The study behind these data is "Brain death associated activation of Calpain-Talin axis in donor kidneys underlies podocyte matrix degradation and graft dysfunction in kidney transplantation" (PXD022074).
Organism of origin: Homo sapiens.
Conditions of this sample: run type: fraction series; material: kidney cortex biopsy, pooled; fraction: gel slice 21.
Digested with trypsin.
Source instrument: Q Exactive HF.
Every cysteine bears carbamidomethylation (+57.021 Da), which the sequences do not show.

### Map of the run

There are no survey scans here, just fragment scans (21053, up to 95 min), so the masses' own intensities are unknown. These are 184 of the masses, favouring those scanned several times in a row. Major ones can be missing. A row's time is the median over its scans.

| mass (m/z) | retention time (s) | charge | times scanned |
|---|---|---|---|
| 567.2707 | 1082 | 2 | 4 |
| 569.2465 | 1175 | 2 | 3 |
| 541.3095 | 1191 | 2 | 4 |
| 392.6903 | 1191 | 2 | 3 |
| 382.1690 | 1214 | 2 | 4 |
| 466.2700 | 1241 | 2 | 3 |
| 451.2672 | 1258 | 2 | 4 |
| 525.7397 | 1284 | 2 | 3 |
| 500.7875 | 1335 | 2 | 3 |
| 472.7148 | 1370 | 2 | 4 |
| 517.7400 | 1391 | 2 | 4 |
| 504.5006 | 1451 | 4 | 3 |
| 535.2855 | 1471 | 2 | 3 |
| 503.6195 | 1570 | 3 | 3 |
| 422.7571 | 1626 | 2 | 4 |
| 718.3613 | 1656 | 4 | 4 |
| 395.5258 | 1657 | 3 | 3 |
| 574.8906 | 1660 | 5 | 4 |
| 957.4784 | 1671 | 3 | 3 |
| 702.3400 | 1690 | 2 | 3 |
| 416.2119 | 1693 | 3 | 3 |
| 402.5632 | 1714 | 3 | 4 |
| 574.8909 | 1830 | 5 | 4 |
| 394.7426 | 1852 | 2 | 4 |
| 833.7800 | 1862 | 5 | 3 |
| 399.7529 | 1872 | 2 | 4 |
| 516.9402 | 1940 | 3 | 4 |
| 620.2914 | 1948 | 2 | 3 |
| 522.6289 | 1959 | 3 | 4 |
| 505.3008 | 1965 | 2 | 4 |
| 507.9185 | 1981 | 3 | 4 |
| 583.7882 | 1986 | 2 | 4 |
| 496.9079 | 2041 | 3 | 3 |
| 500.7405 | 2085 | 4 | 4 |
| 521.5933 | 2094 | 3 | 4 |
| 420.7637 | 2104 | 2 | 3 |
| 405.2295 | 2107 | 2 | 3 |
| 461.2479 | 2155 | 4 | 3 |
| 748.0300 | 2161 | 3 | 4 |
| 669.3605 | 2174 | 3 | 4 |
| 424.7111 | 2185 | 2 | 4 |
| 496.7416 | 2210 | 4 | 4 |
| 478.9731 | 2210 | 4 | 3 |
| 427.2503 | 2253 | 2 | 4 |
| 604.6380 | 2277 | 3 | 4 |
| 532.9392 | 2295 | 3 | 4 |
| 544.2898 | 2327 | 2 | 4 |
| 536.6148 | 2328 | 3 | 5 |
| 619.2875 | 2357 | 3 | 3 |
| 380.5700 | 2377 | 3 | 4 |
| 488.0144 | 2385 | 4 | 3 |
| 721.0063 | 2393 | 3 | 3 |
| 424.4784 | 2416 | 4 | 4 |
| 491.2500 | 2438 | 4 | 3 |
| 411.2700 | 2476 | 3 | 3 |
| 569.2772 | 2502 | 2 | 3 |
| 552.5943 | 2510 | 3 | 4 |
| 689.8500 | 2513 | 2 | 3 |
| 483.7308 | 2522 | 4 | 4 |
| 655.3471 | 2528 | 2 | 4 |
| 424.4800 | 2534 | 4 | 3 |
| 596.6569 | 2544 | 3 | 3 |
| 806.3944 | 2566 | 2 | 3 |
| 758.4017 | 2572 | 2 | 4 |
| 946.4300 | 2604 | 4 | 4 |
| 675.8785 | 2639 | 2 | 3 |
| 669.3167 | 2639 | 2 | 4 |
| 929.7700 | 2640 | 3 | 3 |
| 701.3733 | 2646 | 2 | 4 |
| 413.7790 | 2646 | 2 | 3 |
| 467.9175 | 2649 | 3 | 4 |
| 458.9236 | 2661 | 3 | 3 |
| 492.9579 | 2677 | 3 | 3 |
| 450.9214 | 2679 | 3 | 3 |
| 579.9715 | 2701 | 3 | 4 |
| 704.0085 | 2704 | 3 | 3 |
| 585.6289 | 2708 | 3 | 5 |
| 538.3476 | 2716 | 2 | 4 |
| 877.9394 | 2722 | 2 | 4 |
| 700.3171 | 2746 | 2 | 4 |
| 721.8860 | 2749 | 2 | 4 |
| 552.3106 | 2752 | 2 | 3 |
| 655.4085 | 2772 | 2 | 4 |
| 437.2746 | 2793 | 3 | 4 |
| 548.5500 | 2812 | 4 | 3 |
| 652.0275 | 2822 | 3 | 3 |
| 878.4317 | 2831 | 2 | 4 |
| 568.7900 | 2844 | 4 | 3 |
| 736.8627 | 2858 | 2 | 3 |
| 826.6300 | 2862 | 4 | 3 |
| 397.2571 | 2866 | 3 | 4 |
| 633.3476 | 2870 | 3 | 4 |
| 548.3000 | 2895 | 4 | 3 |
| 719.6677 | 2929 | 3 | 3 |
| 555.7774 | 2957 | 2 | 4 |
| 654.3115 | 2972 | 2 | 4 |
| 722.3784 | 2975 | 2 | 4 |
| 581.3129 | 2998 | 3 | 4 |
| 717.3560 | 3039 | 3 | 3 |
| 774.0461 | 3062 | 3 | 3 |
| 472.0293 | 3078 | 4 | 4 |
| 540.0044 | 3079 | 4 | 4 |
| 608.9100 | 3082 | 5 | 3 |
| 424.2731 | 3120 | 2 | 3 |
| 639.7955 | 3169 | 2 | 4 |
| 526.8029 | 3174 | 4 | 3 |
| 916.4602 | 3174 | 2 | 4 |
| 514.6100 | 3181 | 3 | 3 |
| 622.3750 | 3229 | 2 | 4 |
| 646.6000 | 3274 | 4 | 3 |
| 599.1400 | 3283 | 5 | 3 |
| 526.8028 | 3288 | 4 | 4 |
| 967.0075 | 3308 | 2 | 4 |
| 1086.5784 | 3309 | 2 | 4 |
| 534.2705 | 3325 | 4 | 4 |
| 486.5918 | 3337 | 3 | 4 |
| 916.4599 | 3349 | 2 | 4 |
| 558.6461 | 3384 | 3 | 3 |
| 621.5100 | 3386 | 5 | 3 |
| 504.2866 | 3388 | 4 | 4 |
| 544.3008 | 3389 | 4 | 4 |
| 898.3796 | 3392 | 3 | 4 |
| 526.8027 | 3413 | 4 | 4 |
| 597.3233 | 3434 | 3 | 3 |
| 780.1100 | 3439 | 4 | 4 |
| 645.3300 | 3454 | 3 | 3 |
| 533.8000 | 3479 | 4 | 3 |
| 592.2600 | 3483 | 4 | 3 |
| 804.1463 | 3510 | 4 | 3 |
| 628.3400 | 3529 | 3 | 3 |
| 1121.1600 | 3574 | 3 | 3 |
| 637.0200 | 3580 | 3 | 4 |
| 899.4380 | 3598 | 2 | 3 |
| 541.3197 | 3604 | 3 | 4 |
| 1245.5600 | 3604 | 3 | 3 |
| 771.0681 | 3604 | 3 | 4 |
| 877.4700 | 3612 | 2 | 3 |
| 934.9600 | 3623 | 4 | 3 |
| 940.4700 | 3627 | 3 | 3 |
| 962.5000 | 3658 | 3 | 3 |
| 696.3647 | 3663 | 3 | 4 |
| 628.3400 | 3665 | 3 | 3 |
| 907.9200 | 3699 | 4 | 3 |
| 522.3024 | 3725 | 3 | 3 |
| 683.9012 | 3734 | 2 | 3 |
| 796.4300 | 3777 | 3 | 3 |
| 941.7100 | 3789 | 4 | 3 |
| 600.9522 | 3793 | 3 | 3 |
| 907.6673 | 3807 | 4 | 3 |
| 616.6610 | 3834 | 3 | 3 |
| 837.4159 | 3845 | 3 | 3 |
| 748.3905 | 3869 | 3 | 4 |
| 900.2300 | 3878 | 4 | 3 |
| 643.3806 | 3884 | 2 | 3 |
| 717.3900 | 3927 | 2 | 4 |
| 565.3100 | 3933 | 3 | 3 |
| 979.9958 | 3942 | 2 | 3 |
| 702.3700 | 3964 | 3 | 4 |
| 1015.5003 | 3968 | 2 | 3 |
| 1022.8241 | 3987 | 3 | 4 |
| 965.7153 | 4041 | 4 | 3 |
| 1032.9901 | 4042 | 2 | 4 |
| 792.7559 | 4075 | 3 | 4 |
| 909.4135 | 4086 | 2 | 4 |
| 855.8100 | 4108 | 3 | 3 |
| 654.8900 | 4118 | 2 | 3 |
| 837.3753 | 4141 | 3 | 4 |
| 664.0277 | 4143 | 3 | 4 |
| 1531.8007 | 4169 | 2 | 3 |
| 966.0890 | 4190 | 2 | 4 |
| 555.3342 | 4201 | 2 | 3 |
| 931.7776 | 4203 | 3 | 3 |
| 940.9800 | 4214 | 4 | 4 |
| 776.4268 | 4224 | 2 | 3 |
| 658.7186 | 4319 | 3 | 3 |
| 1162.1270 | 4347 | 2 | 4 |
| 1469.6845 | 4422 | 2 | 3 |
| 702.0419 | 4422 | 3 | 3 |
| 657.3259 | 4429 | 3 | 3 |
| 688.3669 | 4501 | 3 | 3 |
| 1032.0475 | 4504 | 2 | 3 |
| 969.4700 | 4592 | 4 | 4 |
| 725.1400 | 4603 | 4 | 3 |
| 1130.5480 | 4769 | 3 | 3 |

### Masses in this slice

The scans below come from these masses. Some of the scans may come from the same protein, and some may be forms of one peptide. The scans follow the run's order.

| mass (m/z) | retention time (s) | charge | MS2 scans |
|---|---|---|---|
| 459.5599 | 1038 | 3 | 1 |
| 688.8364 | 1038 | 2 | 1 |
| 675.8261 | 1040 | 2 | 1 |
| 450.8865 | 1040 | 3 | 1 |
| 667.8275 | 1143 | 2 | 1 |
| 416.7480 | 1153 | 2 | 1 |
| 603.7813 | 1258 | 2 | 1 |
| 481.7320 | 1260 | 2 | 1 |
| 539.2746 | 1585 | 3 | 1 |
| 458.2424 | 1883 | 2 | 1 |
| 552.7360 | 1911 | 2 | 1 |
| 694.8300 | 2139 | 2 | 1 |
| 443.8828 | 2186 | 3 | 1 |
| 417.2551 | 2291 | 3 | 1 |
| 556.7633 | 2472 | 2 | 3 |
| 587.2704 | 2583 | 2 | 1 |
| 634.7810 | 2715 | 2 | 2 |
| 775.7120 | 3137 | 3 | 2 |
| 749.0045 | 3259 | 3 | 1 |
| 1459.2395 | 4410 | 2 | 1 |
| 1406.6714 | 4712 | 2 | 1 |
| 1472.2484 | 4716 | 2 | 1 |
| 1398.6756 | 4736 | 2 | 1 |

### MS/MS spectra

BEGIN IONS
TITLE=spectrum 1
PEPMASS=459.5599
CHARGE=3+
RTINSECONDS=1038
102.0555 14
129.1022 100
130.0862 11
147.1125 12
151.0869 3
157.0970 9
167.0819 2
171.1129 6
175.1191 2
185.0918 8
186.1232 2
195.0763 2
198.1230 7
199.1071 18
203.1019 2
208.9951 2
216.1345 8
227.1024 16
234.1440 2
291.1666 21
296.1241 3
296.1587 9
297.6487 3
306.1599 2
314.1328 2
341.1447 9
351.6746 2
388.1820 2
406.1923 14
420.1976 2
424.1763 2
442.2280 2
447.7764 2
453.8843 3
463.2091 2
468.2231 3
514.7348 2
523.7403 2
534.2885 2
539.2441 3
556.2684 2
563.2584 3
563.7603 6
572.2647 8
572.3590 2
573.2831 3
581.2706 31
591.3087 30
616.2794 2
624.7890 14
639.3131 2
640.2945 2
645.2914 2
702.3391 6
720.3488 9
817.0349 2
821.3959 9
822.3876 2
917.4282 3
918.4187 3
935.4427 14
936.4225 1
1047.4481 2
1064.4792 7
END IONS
Annotation: 102.0555 Imm-E | 129.1022 y1-H2O | 130.0862 y1-NH3 | 147.1125 y1 | 157.0970 b3²⁺ | 167.0819 internal SP-H2O | 185.0918 internal SP | 186.1232 internal GK | 198.1230 b2-H2O | 199.1071 b2-NH3 | 216.1345 b2 | 227.1024 internal PE | 234.1440 y2 | 291.1666 y3 | 296.1241 internal SPE-H2O | 296.1587 y6²⁺ | 314.1328 internal SPE | 341.1447 internal PEN | 351.6746 y7-H2O²⁺ | 388.1820 y4-H2O | 406.1923 y4 | 442.2280 b4 | 453.8843 prec-NH3³⁺ | 468.2231 y9²⁺ | 523.7403 y10-H2O²⁺ | 534.2885 y5 | 539.2441 b5-NH3 | 556.2684 b5 | 563.2584 b11-H2O²⁺ | 563.7603 b11-NH3²⁺ | 572.2647 b11²⁺ | 581.2706 y11²⁺ | 591.3087 y6 | 616.2794 y12-NH3²⁺ | 624.7890 y12²⁺ | 639.3131 b6-H2O | 640.2945 b6-NH3 | 702.3391 y7-H2O | 720.3488 y7 | 821.3959 y8 | 917.4282 y9-H2O | 918.4187 y9-NH3 | 935.4427 y9 | 1047.4481 y10-NH3 | 1064.4792 y10
Possible identities:
  KSPENTEGKDGSK (very high)
Source protein: High mobility group nucleosome-binding domain-containing protein 3 (HMGN3, Q15651)

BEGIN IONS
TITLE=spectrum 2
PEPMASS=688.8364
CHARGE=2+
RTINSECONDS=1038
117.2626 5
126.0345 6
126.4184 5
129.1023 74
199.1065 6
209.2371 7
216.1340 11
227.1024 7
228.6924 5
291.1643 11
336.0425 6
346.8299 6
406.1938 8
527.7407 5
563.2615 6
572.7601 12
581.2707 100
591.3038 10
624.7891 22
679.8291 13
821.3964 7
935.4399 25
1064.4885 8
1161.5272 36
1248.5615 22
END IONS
Same neutral mass as scan 1, at another charge and at about the same time. Shared peaks include scan 1's y3, y4, y6, y8, y9, y10, y11²⁺ and y12²⁺.
Annotation: 129.1023 y1-H2O | 199.1065 b2-NH3 | 216.1340 b2 | 227.1024 internal PE | 291.1643 y3 | 406.1938 y4 | 563.2615 b11-H2O²⁺ | 572.7601 y11-NH3²⁺ | 581.2707 y11²⁺ | 591.3038 y6 | 624.7891 y12²⁺ | 679.8291 prec-H2O²⁺ | 821.3964 y8 | 935.4399 y9 | 1064.4885 y10 | 1161.5272 y11 | 1248.5615 y12
Possible identities:
  KSPENTEGKDGSK (very high)
Source protein: High mobility group nucleosome-binding domain-containing protein 3 (HMGN3, Q15651)

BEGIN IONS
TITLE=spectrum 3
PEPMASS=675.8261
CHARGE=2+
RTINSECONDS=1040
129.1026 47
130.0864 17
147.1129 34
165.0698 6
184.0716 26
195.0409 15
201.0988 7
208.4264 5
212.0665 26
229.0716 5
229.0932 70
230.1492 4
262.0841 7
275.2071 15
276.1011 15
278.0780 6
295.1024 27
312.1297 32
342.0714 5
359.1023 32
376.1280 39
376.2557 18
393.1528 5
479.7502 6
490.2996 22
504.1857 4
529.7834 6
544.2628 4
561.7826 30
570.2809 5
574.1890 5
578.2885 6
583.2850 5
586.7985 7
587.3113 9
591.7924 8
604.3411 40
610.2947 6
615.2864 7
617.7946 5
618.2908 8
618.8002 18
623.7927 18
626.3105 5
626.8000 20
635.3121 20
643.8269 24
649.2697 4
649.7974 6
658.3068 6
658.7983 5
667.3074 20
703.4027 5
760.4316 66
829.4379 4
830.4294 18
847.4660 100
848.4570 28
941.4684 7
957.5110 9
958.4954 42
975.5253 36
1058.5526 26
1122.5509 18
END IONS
Annotation: 129.1026 y1-H2O | 130.0864 y1-NH3 | 147.1129 y1 | 201.0988 a2 | 212.0665 b2-NH3 | 229.0932 b2 | 230.1492 internal TK | 262.0841 internal NM[Oxidation] | 275.2071 y2 | 276.1011 internal M[Oxidation]Q | 312.1297 b3-CH4SO | 359.1023 b3-NH3 | 376.1280 b3 | 376.2557 y3 | 479.7502 y9-NH3²⁺ | 490.2996 y4 | 504.1857 b4 | 529.7834 y10-CH4SO²⁺ | 561.7826 y10²⁺ | 574.1890 b5-NH3 | 587.3113 y5-NH3 | 604.3411 y5 | 610.2947 y11-NH3²⁺ | 618.8002 y11²⁺ | 643.8269 prec-CH4SO²⁺ | 667.3074 prec-NH3²⁺ | 703.4027 y6 | 760.4316 y7 | 830.4294 y8-NH3 | 847.4660 y8 | 957.5110 y9-H2O | 958.4954 y9-NH3 | 975.5253 y9 | 1058.5526 y10-CH4SO | 1122.5509 y10
Possible identities:
  NNM[Oxidation]QSGVNNTKK (very high)
Source protein: NADH dehydrogenase [ubiquinone] iron-sulfur protein 4, mitochondrial (NDUFS4, O43181)

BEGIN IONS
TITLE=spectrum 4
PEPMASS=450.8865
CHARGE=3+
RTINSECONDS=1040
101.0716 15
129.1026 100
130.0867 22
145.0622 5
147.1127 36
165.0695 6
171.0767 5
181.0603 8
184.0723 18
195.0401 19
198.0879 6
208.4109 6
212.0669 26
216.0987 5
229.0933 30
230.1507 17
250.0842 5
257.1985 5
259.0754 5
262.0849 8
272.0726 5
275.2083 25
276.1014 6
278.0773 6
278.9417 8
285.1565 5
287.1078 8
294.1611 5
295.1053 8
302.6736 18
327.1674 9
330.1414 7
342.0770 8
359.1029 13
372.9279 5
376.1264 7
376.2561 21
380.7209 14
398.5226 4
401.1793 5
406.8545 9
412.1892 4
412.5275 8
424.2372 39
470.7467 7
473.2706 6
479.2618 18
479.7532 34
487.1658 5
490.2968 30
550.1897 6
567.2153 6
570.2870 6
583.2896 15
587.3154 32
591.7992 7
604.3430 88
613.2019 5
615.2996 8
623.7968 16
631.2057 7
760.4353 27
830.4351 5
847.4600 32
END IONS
Same neutral mass as scan 3, at another charge and at about the same time. The peaks in common include scan 3's b3, y1, y2, y3, y4, y5, y7 and y8.
Annotation: 101.0716 Imm-Q | 129.1026 y1-H2O | 130.0867 y1-NH3 | 145.0622 internal SG | 147.1127 y1 | 198.0879 internal QS-H2O | 212.0669 b2-NH3 | 216.0987 internal QS | 229.0933 b2 | 230.1507 internal TK | 257.1985 y2-H2O | 262.0849 internal NM[Oxidation] | 275.2083 y2 | 276.1014 internal M[Oxidation]Q | 294.1611 y5-NH3²⁺ | 302.6736 y5²⁺ | 330.1414 internal NNT | 359.1029 b3-NH3 | 376.1264 b3 | 376.2561 y3 | 380.7209 y7²⁺ | 424.2372 y8²⁺ | 473.2706 y4-NH3 | 479.2618 y9-H2O²⁺ | 479.7532 y9-NH3²⁺ | 487.1658 b4-NH3 | 490.2968 y4 | 587.3154 y5-NH3 | 604.3430 y5 | 631.2057 b6-NH3 | 760.4353 y7 | 830.4351 y8-NH3 | 847.4600 y8
Possible identities:
  NNM[Oxidation]QSGVNNTKK (very high)
Source protein: NADH dehydrogenase [ubiquinone] iron-sulfur protein 4, mitochondrial (NDUFS4, O43181)

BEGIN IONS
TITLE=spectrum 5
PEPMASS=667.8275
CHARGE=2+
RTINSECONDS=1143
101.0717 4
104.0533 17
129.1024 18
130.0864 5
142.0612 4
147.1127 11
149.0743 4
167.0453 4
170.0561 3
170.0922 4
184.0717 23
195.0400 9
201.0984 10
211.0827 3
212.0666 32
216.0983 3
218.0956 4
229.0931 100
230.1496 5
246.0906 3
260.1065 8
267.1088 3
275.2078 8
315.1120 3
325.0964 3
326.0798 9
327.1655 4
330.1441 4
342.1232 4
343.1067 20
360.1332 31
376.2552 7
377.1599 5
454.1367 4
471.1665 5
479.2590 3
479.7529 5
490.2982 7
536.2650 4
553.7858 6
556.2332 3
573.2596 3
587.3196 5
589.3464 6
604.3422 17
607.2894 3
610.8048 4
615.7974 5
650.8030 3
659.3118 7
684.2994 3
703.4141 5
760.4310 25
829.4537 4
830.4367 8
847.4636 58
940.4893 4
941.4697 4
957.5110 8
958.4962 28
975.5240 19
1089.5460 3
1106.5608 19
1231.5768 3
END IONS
Relative to scan 3, the neutral mass is about 16.00 Da lighter. Recurring here: scan 3's y2, y3, y4, y5, y6, y7, y8 and y9. Moved by the same mass, divided by the ion's charge: that scan's b3 to 360.1332, y10 to 1106.5608, y10²⁺ to 553.7858, y11²⁺ to 610.8048.
Annotation: 101.0717 Imm-Q | 104.0533 Imm-M | 129.1024 y1-H2O | 130.0864 y1-NH3 | 147.1127 y1 | 201.0984 a2 | 211.0827 b2-H2O | 212.0666 b2-NH3 | 216.0983 internal QS | 218.0956 internal NM-CO | 229.0931 b2 | 230.1496 internal TK | 246.0906 internal NM | 260.1065 internal MQ | 275.2078 y2 | 342.1232 b3-H2O | 343.1067 b3-NH3 | 360.1332 b3 | 376.2552 y3 | 471.1665 b4-NH3 | 479.2590 y9-H2O²⁺ | 479.7529 y9-NH3²⁺ | 490.2982 y4 | 553.7858 y10²⁺ | 587.3196 y5-NH3 | 604.3422 y5 | 610.8048 y11²⁺ | 659.3118 prec-NH3²⁺ | 703.4141 y6 | 760.4310 y7 | 829.4537 y8-H2O | 830.4367 y8-NH3 | 847.4636 y8 | 957.5110 y9-H2O | 958.4962 y9-NH3 | 975.5240 y9 | 1106.5608 y10
Possible identities:
  NNMQSGVNNTKK (very high)
Source protein: NADH dehydrogenase [ubiquinone] iron-sulfur protein 4, mitochondrial (NDUFS4, O43181)

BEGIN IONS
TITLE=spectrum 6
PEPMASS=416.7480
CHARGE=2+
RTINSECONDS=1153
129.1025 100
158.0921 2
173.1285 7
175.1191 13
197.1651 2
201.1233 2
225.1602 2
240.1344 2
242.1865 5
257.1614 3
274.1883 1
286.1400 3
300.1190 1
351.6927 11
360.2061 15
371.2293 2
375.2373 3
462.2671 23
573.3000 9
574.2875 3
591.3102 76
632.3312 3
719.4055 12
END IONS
Annotation: 158.0921 y1-NH3 | 173.1285 internal TV-CO | 175.1191 y1 | 201.1233 internal TV | 225.1602 b2-NH3 | 242.1865 b2 | 257.1614 y2-NH3 | 274.1883 y2 | 351.6927 y6-NH3²⁺ | 360.2061 y6²⁺ | 371.2293 b3 | 375.2373 y3 | 462.2671 y4 | 573.3000 y5-H2O | 574.2875 y5-NH3 | 591.3102 y5 | 719.4055 y6
Possible identities:
  LKESTVR (very high)
Source protein: Sorting nexin-3 (SNX3, O60493)

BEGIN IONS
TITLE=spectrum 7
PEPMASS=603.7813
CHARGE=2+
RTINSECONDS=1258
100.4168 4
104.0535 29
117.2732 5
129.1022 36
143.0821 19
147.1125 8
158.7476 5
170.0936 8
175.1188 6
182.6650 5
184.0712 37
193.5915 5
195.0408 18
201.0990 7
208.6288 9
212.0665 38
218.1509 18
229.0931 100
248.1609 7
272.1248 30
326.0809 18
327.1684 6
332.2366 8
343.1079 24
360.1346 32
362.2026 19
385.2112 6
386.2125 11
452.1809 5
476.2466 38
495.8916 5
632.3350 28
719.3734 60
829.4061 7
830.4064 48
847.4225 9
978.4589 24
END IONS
Relative to scan 5, this peptide measures about 128.09 Da lighter. Recurring here: that scan's b2, b3 and y1. Moved by the same mass: scan 5's y3 to 248.1609 (y2 here), y4 to 362.2026 (y3 here), y5 to 476.2466 (y4 here), y7 to 632.3350 (y6 here), y8 to 719.3734 (y7 here).
Annotation: 104.0535 Imm-M | 129.1022 y1-H2O | 147.1125 y1 | 201.0990 a2 | 212.0665 b2-NH3 | 229.0931 b2 | 248.1609 y2 | 343.1079 b3-NH3 | 360.1346 b3 | 362.2026 y3 | 476.2466 y4 | 632.3350 y6 | 719.3734 y7 | 829.4061 y8-H2O | 830.4064 y8-NH3 | 847.4225 y8 | 978.4589 y9
Possible identities:
  NNMQSGVNNTK (very high)
Source protein: NADH dehydrogenase [ubiquinone] iron-sulfur protein 4, mitochondrial (NDUFS4, O43181)

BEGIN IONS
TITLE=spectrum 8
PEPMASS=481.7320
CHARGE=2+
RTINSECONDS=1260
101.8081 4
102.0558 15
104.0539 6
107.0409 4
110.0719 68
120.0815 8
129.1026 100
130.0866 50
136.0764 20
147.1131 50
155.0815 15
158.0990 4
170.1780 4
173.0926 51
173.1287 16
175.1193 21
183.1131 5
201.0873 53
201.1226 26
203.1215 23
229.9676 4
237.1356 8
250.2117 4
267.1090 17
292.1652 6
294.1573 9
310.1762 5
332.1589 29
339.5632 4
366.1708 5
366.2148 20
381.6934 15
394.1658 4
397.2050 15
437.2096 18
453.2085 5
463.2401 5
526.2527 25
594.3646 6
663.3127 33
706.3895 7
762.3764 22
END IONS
Annotation: 102.0558 Imm-E | 110.0719 Imm-H | 129.1026 y1-H2O | 130.0866 y1-NH3 | 136.0764 Imm-Y | 147.1131 y1 | 173.0926 a2 | 201.0873 b2 | 237.1356 internal VH | 267.1090 internal HE | 292.1652 y2-H2O | 310.1762 y2 | 332.1589 y5²⁺ | 381.6934 y6²⁺ | 397.2050 y3 | 437.2096 b4 | 453.2085 internal VHES | 526.2527 y4 | 663.3127 y5 | 762.3764 y6
Possible identities:
  AEVHESYK (very high)
Source protein: Peroxisomal acyl-coenzyme A oxidase 1 (ACOX1, Q15067)

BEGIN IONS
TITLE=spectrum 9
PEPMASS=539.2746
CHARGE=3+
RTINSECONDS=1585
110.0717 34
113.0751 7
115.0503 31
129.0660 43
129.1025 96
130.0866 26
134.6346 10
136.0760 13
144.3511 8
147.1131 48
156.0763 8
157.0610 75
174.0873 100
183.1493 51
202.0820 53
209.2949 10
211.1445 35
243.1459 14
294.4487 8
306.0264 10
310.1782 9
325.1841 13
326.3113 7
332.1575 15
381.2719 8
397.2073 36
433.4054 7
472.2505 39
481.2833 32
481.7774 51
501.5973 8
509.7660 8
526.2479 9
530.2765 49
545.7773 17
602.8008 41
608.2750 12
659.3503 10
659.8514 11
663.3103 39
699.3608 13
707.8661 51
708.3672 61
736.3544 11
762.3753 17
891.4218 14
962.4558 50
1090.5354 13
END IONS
Compared with scan 8, the neutral mass is about 653.35 Da heavier. The peaks in common include that scan's y1, y2, y3, y4, y5, y5²⁺ and y6.
Annotation: 110.0717 Imm-H | 129.1025 y1-H2O | 130.0866 y1-NH3 | 136.0760 Imm-Y | 147.1131 y1 | 174.0873 a2 | 183.1493 internal PL-CO | 202.0820 b2 | 211.1445 internal PL | 243.1459 internal NK | 310.1782 y2 | 325.1841 internal PLN | 332.1575 y5²⁺ | 397.2073 y3 | 472.2505 y12³⁺ | 526.2479 y4 | 545.7773 b10²⁺ | 602.8008 y10²⁺ | 659.3503 y11²⁺ | 659.8514 y11²⁺ isotope | 663.3103 y5 | 699.3608 y12-NH3²⁺ | 707.8661 y12²⁺ | 708.3672 b7-NH3 | 762.3753 y6 | 891.4218 y7 | 962.4558 y8 | 1090.5354 y9
Possible identities:
  NSPLNKAEVHESYK (very high)
Source protein: Peroxisomal acyl-coenzyme A oxidase 1 (ACOX1, Q15067)

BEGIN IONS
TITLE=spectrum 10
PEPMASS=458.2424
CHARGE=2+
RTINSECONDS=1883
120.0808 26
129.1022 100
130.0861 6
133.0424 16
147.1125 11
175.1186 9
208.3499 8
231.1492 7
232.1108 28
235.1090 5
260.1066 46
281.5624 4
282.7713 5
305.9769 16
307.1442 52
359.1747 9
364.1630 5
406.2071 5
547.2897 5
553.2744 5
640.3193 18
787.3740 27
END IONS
Annotation: 120.0808 Imm-F | 129.1022 y1-H2O | 130.0861 y1-NH3 | 133.0424 Imm-C(cam) | 147.1125 y1 | 307.1442 y2 | 406.2071 y3 | 553.2744 y4 | 640.3193 y5 | 787.3740 y6
Possible identities:
  KFSFVCK (very high)
Source protein: Lithostathine-1-alpha (REG1A, P05451) (or a close relative)

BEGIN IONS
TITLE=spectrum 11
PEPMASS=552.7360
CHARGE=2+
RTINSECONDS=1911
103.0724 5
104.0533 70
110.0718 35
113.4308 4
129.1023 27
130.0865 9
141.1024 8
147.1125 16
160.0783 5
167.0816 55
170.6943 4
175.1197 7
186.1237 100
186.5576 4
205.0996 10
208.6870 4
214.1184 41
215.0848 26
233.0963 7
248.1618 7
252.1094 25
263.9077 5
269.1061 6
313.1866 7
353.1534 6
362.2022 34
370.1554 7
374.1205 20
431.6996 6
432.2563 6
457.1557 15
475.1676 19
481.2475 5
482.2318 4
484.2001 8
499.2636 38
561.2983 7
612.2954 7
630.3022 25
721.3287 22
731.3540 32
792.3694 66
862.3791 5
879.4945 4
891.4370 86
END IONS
Annotation: 104.0533 Imm-M | 110.0718 Imm-H | 129.1023 y1-H2O | 130.0865 y1-NH3 | 147.1125 y1 | 205.0996 internal MT-CO | 215.0848 a2 | 233.0963 internal MT | 248.1618 y2 | 252.1094 internal HN | 269.1061 internal MH | 362.2022 y3 | 370.1554 internal TMH | 374.1205 b3 | 431.6996 y7²⁺ | 457.1557 b4-H2O | 475.1676 b4 | 481.2475 y4-H2O | 482.2318 y4-NH3 | 484.2001 internal TMHN | 499.2636 y4 | 612.2954 y5-H2O | 630.3022 y5 | 731.3540 y6 | 862.3791 y7
Possible identities:
  [Gln->pyro-Glu]-QMMTMHNTK (very high)
Source protein: ATP synthase F(0) complex subunit a (MT-ATP6, P00846)

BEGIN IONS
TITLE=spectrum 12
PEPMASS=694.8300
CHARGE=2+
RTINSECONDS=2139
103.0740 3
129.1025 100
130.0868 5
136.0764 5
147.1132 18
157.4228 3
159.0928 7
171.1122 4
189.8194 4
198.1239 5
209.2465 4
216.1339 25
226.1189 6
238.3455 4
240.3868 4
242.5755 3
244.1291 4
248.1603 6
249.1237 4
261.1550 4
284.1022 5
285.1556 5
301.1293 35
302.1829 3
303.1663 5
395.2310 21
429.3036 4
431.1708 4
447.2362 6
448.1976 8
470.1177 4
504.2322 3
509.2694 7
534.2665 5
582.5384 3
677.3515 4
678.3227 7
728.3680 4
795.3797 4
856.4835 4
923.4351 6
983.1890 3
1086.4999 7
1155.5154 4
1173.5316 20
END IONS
Annotation: 129.1025 y1-H2O | 130.0868 y1-NH3 | 136.0764 Imm-Y | 147.1132 y1 | 159.0928 Imm-W | 198.1239 b2-H2O | 216.1339 b2 | 244.1291 y2-NH3 | 261.1550 y2 | 285.1556 b3-H2O | 303.1663 b3 | 447.2362 y3 | 534.2665 y4 | 795.3797 y6 | 923.4351 y8 | 1086.4999 y9 | 1155.5154 y10-H2O | 1173.5316 y10
Possible identities:
  SKSYGANFSWNK (high)
Source protein: NADH dehydrogenase [ubiquinone] iron-sulfur protein 4, mitochondrial (NDUFS4, O43181)

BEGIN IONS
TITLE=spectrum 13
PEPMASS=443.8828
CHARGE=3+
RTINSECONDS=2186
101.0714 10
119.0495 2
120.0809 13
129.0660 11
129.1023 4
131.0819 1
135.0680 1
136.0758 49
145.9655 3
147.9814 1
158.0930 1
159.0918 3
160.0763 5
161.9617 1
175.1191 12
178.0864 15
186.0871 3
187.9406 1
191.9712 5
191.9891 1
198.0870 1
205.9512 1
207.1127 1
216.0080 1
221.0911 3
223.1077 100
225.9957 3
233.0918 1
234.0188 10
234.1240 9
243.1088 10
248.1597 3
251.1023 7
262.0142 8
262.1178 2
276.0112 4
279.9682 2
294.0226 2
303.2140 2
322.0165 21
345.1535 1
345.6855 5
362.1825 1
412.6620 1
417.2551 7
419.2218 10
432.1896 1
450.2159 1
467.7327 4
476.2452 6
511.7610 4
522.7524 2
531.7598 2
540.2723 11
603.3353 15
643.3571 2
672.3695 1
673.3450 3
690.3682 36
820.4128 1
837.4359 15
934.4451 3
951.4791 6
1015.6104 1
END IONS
Annotation: 101.0714 internal GA-CO | 120.0809 Imm-F | 129.0660 internal GA | 136.0758 Imm-Y | 158.0930 y1-NH3 | 159.0918 Imm-W | 175.1191 y1 | 186.0871 internal AN | 221.0911 internal YG | 223.1077 a2 | 233.0918 b2-H2O | 234.1240 internal NF-CO | 243.1088 internal GAN | 251.1023 b2 | 262.1178 internal NF | 303.2140 y2 | 345.6855 y5²⁺ | 417.2551 y3 | 419.2218 y6²⁺ | 467.7327 y7-NH3²⁺ | 476.2452 y7²⁺ | 511.7610 y8²⁺ | 531.7598 y9-NH3²⁺ | 540.2723 y9²⁺ | 603.3353 y4 | 673.3450 y5-NH3 | 690.3682 y5 | 820.4128 y6-NH3 | 837.4359 y6 | 934.4451 y7-NH3 | 951.4791 y7
Possible identities:
  SYGANFSWNKR (very high)
Source protein: NADH dehydrogenase [ubiquinone] iron-sulfur protein 4, mitochondrial (NDUFS4, O43181)

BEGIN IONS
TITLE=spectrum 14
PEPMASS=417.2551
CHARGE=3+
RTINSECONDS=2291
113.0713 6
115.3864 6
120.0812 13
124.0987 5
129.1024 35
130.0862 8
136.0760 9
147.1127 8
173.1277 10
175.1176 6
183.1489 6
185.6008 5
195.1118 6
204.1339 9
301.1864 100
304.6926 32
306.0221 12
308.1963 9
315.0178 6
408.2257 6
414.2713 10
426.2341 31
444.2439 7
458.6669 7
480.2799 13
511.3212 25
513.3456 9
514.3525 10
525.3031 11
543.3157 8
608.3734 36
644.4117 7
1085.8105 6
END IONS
Annotation: 129.1024 y1-H2O | 130.0862 y1-NH3 | 147.1127 y1 | 195.1118 internal PP | 204.1339 y2 | 301.1864 y3 | 304.6926 y6²⁺ | 308.1963 internal PPL | 414.2713 y4 | 426.2341 b4-H2O | 444.2439 b4 | 511.3212 y5 | 525.3031 b5-H2O | 543.3157 b5 | 608.3734 y6
Possible identities:
  ESKVVVPPLPGK (moderate)
  DSKIVVPPLPGK (very low)
Source protein: Sorting nexin-3 (SNX3, O60493), if the peptide is right

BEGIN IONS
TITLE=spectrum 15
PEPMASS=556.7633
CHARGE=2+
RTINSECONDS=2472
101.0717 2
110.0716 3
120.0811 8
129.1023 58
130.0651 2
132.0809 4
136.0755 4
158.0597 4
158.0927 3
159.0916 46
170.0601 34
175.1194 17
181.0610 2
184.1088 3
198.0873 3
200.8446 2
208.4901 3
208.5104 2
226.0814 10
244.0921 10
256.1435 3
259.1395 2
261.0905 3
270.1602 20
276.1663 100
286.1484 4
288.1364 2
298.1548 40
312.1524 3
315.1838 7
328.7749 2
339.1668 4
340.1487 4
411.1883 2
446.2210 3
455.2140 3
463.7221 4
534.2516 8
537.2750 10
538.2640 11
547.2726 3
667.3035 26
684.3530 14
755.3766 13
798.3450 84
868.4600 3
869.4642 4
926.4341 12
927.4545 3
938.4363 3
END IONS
Annotation: 120.0811 Imm-F | 158.0927 y1-NH3 | 159.0916 Imm-W | 175.1194 y1 | 259.1395 y2-NH3 | 261.0905 internal ME | 276.1663 y2 | 288.1364 b4²⁺ | 298.1548 b2-NH3 | 315.1838 b2 | 446.2210 b3 | 455.2140 y7-NH3²⁺ | 463.7221 y7²⁺ | 538.2640 y4 | 667.3035 y5 | 798.3450 y6 | 926.4341 y7
Possible identities:
  WKMEFDTR (very high)
Source protein: NADH dehydrogenase [ubiquinone] iron-sulfur protein 4, mitochondrial (NDUFS4, O43181)

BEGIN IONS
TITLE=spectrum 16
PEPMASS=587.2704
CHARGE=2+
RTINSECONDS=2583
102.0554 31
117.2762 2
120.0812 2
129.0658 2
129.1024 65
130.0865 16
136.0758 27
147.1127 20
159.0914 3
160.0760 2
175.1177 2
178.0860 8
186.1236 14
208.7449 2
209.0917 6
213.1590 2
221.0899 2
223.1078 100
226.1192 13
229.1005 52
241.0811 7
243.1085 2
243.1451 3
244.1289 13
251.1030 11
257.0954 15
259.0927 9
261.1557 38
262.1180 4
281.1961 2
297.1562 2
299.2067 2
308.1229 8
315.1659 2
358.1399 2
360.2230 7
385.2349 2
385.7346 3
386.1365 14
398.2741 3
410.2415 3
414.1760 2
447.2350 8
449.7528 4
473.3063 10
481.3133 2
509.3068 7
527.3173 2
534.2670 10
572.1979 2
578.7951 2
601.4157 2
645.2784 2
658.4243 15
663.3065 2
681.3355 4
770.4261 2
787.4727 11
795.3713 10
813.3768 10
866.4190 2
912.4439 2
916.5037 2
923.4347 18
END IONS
Compared with scan 13, this peptide measures about 156.10 Da lighter. The peaks in common include that scan's b2. Moved by the same mass: scan 13's y2 to 147.1127 (y1 here), y3 to 261.1557 (y2 here), y4 to 447.2350 (y3 here), y5 to 534.2670 (y4 here), y6 to 681.3355 (y5 here).
Annotation: 120.0812 Imm-F | 129.0658 internal GA | 129.1024 y1-H2O | 130.0865 y1-NH3 | 136.0758 Imm-Y | 147.1127 y1 | 159.0914 Imm-W | 221.0899 internal YG | 223.1078 a2 | 243.1085 internal GAN | 243.1451 y2-H2O | 244.1289 y2-NH3 | 251.1030 b2 | 261.1557 y2 | 262.1180 internal NF | 308.1229 b3 | 447.2350 y3 | 534.2670 y4 | 681.3355 y5 | 795.3713 y6 | 866.4190 y7 | 923.4347 y8
Possible identities:
  SYGANFSWNK (very high)
Source protein: NADH dehydrogenase [ubiquinone] iron-sulfur protein 4, mitochondrial (NDUFS4, O43181)

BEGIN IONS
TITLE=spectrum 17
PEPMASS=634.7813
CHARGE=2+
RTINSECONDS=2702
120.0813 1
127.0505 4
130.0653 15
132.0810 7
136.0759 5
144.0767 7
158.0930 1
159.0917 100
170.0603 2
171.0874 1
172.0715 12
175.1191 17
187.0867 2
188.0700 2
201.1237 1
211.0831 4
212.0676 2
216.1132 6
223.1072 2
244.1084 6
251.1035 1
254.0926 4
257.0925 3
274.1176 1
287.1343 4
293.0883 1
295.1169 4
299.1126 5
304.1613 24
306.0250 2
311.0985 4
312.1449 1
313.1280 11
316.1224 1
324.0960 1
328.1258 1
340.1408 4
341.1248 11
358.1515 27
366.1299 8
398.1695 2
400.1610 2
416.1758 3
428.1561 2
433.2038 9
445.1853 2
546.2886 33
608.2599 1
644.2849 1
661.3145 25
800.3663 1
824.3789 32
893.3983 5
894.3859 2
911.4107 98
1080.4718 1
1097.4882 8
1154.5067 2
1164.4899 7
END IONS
Annotation: 136.0759 Imm-Y | 144.0767 a2 | 158.0930 y1-NH3 | 159.0917 Imm-W | 172.0715 b2 | 175.1191 y1 | 216.1132 internal GW-CO | 223.1072 internal SY-CO | 244.1084 internal GW | 251.1035 internal SY | 274.1176 internal WS | 287.1343 y2-NH3 | 304.1613 y2 | 340.1408 b3-H2O | 341.1248 b3-NH3 | 358.1515 b3 | 366.1299 internal SYD | 416.1758 y3-NH3 | 428.1561 b4-NH3 | 433.2038 y3 | 445.1853 b4 | 546.2886 y4 | 644.2849 y5-NH3 | 661.3145 y5 | 824.3789 y6 | 893.3983 y7-H2O | 894.3859 y7-NH3 | 911.4107 y7 | 1080.4718 y8-NH3 | 1097.4882 y8 | 1154.5067 y9
Possible identities:
  NGWSYDIEER (very high)
Source protein: NADH dehydrogenase [ubiquinone] iron-sulfur protein 4, mitochondrial (NDUFS4, O43181)

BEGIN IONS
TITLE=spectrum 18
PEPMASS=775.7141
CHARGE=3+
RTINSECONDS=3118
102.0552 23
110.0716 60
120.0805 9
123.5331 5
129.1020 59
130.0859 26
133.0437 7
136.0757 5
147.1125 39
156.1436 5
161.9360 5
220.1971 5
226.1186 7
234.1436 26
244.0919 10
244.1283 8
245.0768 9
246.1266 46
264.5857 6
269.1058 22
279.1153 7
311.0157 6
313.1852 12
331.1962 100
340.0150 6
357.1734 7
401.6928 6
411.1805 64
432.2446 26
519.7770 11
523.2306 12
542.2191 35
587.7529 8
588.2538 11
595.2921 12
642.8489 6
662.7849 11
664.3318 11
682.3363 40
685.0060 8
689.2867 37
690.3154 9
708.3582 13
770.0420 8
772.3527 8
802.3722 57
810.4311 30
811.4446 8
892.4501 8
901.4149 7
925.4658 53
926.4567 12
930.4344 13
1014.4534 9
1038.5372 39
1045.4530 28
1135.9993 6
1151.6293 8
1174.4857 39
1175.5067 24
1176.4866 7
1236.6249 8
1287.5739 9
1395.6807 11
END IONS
Annotation: 102.0552 Imm-E | 110.0716 Imm-H | 120.0805 Imm-F | 129.1020 y1-H2O | 130.0859 y1-NH3 | 133.0437 a1 | 136.0757 Imm-Y | 147.1125 y1 | 234.1436 y2 | 244.0919 internal QD | 244.1283 internal DK | 245.0768 internal DE | 246.1266 a2 | 269.1058 internal HM | 279.1153 internal MF | 313.1852 y3-H2O | 331.1962 y3 | 357.1734 internal LQD | 401.6928 b6²⁺ | 411.1805 b3 | 432.2446 y4 | 519.7770 y9²⁺ | 523.2306 b8²⁺ | 542.2191 b4 | 587.7529 b9²⁺ | 588.2538 b9²⁺ isotope | 664.3318 y6-H2O | 682.3363 y6 | 689.2867 b5 | 770.0420 prec-NH3³⁺ | 802.3722 b6 | 810.4311 y7 | 892.4501 y15²⁺ | 925.4658 y8 | 930.4344 b7 | 1038.5372 y9 | 1045.4530 b8 | 1151.6293 y10 | 1174.4857 b9 | 1287.5739 b10 | 1395.6807 y12
Possible identities:
  CLHMFLQDEIIDKSYTPSK (very high)
Source protein: Sorting nexin-3 (SNX3, O60493)

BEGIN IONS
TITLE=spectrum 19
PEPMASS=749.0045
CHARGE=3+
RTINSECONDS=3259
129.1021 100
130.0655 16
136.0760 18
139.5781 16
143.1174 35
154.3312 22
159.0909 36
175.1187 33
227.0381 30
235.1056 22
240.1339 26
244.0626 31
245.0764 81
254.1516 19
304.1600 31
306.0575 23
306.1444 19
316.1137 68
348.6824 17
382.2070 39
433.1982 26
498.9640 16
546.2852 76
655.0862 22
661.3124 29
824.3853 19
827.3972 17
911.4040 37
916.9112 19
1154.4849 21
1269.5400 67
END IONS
Against scan 17, this peptide measures about 976.44 Da heavier. Shared peaks include scan 17's y1, y2, y3, y4, y5, y6 and y7.
Annotation: 136.0760 Imm-Y | 159.0909 Imm-W | 175.1187 y1 | 235.1056 internal SF | 245.0764 b2 | 304.1600 y2 | 306.1444 internal SFA | 316.1137 b3 | 433.1982 y3 | 546.2852 y4 | 661.3124 y5 | 824.3853 y6 | 911.4040 y7
Possible identities:
  EDAVSFAEKNGWSYDIEER (very high)
Source protein: NADH dehydrogenase [ubiquinone] iron-sulfur protein 4, mitochondrial (NDUFS4, O43181)

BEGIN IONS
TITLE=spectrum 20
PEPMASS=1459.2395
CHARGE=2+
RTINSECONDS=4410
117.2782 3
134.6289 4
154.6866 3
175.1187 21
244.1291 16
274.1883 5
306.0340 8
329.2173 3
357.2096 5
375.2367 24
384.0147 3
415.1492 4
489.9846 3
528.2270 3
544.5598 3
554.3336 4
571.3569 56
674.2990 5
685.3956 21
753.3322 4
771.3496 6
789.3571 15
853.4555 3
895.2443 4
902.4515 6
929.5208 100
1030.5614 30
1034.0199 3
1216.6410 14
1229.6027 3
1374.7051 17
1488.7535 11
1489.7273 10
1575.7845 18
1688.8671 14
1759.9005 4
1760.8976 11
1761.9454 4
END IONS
Annotation: 175.1187 y1 | 244.1291 b3 | 274.1883 y2 | 329.2173 a4 | 357.2096 b4 | 375.2367 y3 | 554.3336 y5-NH3 | 571.3569 y5 | 685.3956 y6 | 771.3496 b8-H2O | 789.3571 b8 | 902.4515 b9 | 929.5208 y8 | 1030.5614 y9 | 1216.6410 y10 | 1229.6027 b12 | 1374.7051 y12 | 1488.7535 y13 | 1575.7845 y14 | 1688.8671 y15 | 1759.9005 y16
Possible identities:
  SGVISDTELQQALSNGTWTPFNPVTVR (very high)
Source protein: Programmed cell death protein 6 (PDCD6, O75340)

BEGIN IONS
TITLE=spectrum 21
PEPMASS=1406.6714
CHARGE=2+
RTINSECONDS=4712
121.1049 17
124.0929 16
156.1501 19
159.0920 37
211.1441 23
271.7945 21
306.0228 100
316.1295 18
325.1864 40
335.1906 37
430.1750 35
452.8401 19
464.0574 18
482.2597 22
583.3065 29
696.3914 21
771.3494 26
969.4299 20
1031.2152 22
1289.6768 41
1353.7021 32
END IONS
Annotation: 159.0920 Imm-W | 211.1441 internal PL | 316.1295 b2 | 325.1864 internal NPL | 335.1906 y3 | 430.1750 b3 | 482.2597 y4 | 583.3065 y5 | 696.3914 y6 | 771.3494 b6 | 1353.7021 y12
Possible identities:
  WENPLMGWASTADPLSNM[Oxidation]VLTFSTK (high)
Source protein: NADH dehydrogenase [ubiquinone] iron-sulfur protein 4, mitochondrial (NDUFS4, O43181)

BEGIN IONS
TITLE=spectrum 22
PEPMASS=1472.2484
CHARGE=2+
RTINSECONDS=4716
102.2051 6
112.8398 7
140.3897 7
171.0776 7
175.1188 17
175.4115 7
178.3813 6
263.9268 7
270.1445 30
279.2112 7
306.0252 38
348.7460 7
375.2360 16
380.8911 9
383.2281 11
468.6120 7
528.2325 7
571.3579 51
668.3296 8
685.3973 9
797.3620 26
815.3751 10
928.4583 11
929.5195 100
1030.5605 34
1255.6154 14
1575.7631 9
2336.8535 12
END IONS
Against scan 20, the neutral mass is about 26.02 Da heavier. Shared peaks include that scan's y1, y3, y5, y6, y8 and y9. Shifted by that mass: scan 20's b3 to 270.1445, b4 to 383.2281, b8 to 815.3751, b9 to 928.4583, b12 to 1255.6154.
Annotation: 171.0776 b2 | 175.1188 y1 | 270.1445 b3 | 375.2360 y3 | 383.2281 b4 | 571.3579 y5 | 668.3296 b7-H2O | 685.3973 y6 | 797.3620 b8-H2O | 815.3751 b8 | 928.4583 b9 | 929.5195 y8 | 1030.5605 y9 | 1255.6154 b12
Possible identities:
  [Delta:H(2)C(2)]-SGVISDTELQQALSNGTWTPFNPVTVR (high)
Source protein: Programmed cell death protein 6 (PDCD6, O75340)

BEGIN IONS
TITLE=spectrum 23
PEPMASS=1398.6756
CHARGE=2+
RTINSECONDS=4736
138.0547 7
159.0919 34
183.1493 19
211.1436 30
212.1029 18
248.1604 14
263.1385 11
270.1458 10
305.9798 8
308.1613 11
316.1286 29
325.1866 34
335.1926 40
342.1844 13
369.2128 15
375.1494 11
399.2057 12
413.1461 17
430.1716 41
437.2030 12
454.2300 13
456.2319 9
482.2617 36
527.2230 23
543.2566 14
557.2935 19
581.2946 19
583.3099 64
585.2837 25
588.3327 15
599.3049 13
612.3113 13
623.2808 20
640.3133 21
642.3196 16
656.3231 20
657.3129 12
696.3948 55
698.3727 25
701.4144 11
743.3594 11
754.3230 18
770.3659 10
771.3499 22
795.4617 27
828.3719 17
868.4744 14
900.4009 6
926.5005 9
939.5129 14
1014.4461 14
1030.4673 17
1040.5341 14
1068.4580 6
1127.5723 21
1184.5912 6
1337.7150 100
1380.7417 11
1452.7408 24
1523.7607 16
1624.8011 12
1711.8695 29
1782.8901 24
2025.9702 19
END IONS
Against scan 21, this peptide measures about 15.99 Da lighter. The peaks in common include scan 21's b2, b3, b6, y3, y4, y5 and y6. Moved by the same mass: scan 21's y12 to 1337.7150.
Annotation: 159.0919 Imm-W | 183.1493 internal PL-CO | 211.1436 internal PL | 212.1029 internal NP | 248.1604 y2 | 316.1286 b2 | 325.1866 internal NPL | 335.1926 y3 | 342.1844 internal PLM | 375.1494 internal MGW | 399.2057 internal PLMG | 413.1461 b3-NH3 | 430.1716 b3 | 437.2030 internal TFST | 454.2300 internal ENPL | 482.2617 y4 | 527.2230 b4 | 543.2566 internal PLSNM | 583.3099 y5 | 585.2837 internal PLMGW | 612.3113 a5 | 623.2808 b5-NH3 | 640.3133 b5 | 656.3231 internal PLMGWA | 696.3948 y6 | 743.3594 a6 | 754.3230 b6-NH3 | 771.3499 b6 | 795.4617 y7 | 828.3719 b7 | 926.5005 y8 | 1014.4461 b8 | 1040.5341 y9 | 1068.4580 b9-NH3 | 1127.5723 y10 | 1337.7150 y12 | 1452.7408 y13 | 1523.7607 y14 | 1711.8695 y16 | 1782.8901 y17 | 2025.9702 y19
Possible identities:
  WENPLMGWASTADPLSNMVLTFSTK (very high)
Source protein: NADH dehydrogenase [ubiquinone] iron-sulfur protein 4, mitochondrial (NDUFS4, O43181)

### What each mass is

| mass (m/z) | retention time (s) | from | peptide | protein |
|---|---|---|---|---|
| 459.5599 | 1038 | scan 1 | KSPENTEGKDGSK | HMGN3 |
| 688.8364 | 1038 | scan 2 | KSPENTEGKDGSK | HMGN3 |
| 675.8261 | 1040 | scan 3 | NNM[Oxidation]QSGVNNTKK | NDUFS4 |
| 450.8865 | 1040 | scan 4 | NNM[Oxidation]QSGVNNTKK | NDUFS4 |
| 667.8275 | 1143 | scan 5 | NNMQSGVNNTKK | NDUFS4 |
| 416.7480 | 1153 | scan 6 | LKESTVR | SNX3 |
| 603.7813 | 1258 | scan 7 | NNMQSGVNNTK | NDUFS4 |
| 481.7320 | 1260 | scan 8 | AEVHESYK | ACOX1 |
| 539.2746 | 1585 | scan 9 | NSPLNKAEVHESYK | ACOX1 |
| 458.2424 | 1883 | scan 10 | KFSFVCK | REG1A (or a close relative) |
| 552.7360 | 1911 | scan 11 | [Gln->pyro-Glu]-QMMTMHNTK | MT-ATP6 |
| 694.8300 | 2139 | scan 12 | SKSYGANFSWNK | NDUFS4 |
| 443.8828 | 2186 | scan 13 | SYGANFSWNKR | NDUFS4 |
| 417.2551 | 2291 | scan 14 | ESKVVVPPLPGK (uncertain) | SNX3, if the peptide is right |
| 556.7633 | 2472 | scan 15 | WKMEFDTR | NDUFS4 |
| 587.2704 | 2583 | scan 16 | SYGANFSWNK | NDUFS4 |
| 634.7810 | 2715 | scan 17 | NGWSYDIEER | NDUFS4 |
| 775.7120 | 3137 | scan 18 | CLHMFLQDEIIDKSYTPSK | SNX3 |
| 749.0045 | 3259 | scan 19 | EDAVSFAEKNGWSYDIEER | NDUFS4 |
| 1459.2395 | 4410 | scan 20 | SGVISDTELQQALSNGTWTPFNPVTVR | PDCD6 |
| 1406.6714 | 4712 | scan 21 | WENPLMGWASTADPLSNM[Oxidation]VLTFSTK | NDUFS4 |
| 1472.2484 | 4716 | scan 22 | [Delta:H(2)C(2)]-SGVISDTELQQALSNGTWTPFNPVTVR | PDCD6 |
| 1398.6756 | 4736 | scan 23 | WENPLMGWASTADPLSNMVLTFSTK | NDUFS4 |

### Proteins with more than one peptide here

- Scans 3, 4, 5, 7, 12, 13, 15, 16, 17, 19, 21 and 23: 9 peptides of NADH dehydrogenase [ubiquinone] iron-sulfur protein 4, mitochondrial (NDUFS4, O43181). These scans cover residues 85-104, 107-150 and 157-169 of its 175 residues.
- Scans 6 and 18: 2 peptides of Sorting nexin-3 (SNX3, O60493). These scans cover residues 62-68 and 140-158 of its 162 residues. Scan 14 may belong here too.
- Scans 8 and 9: 2 peptides of Peroxisomal acyl-coenzyme A oxidase 1 (ACOX1, Q15067). These scans cover residues 638-651 of its 660 residues.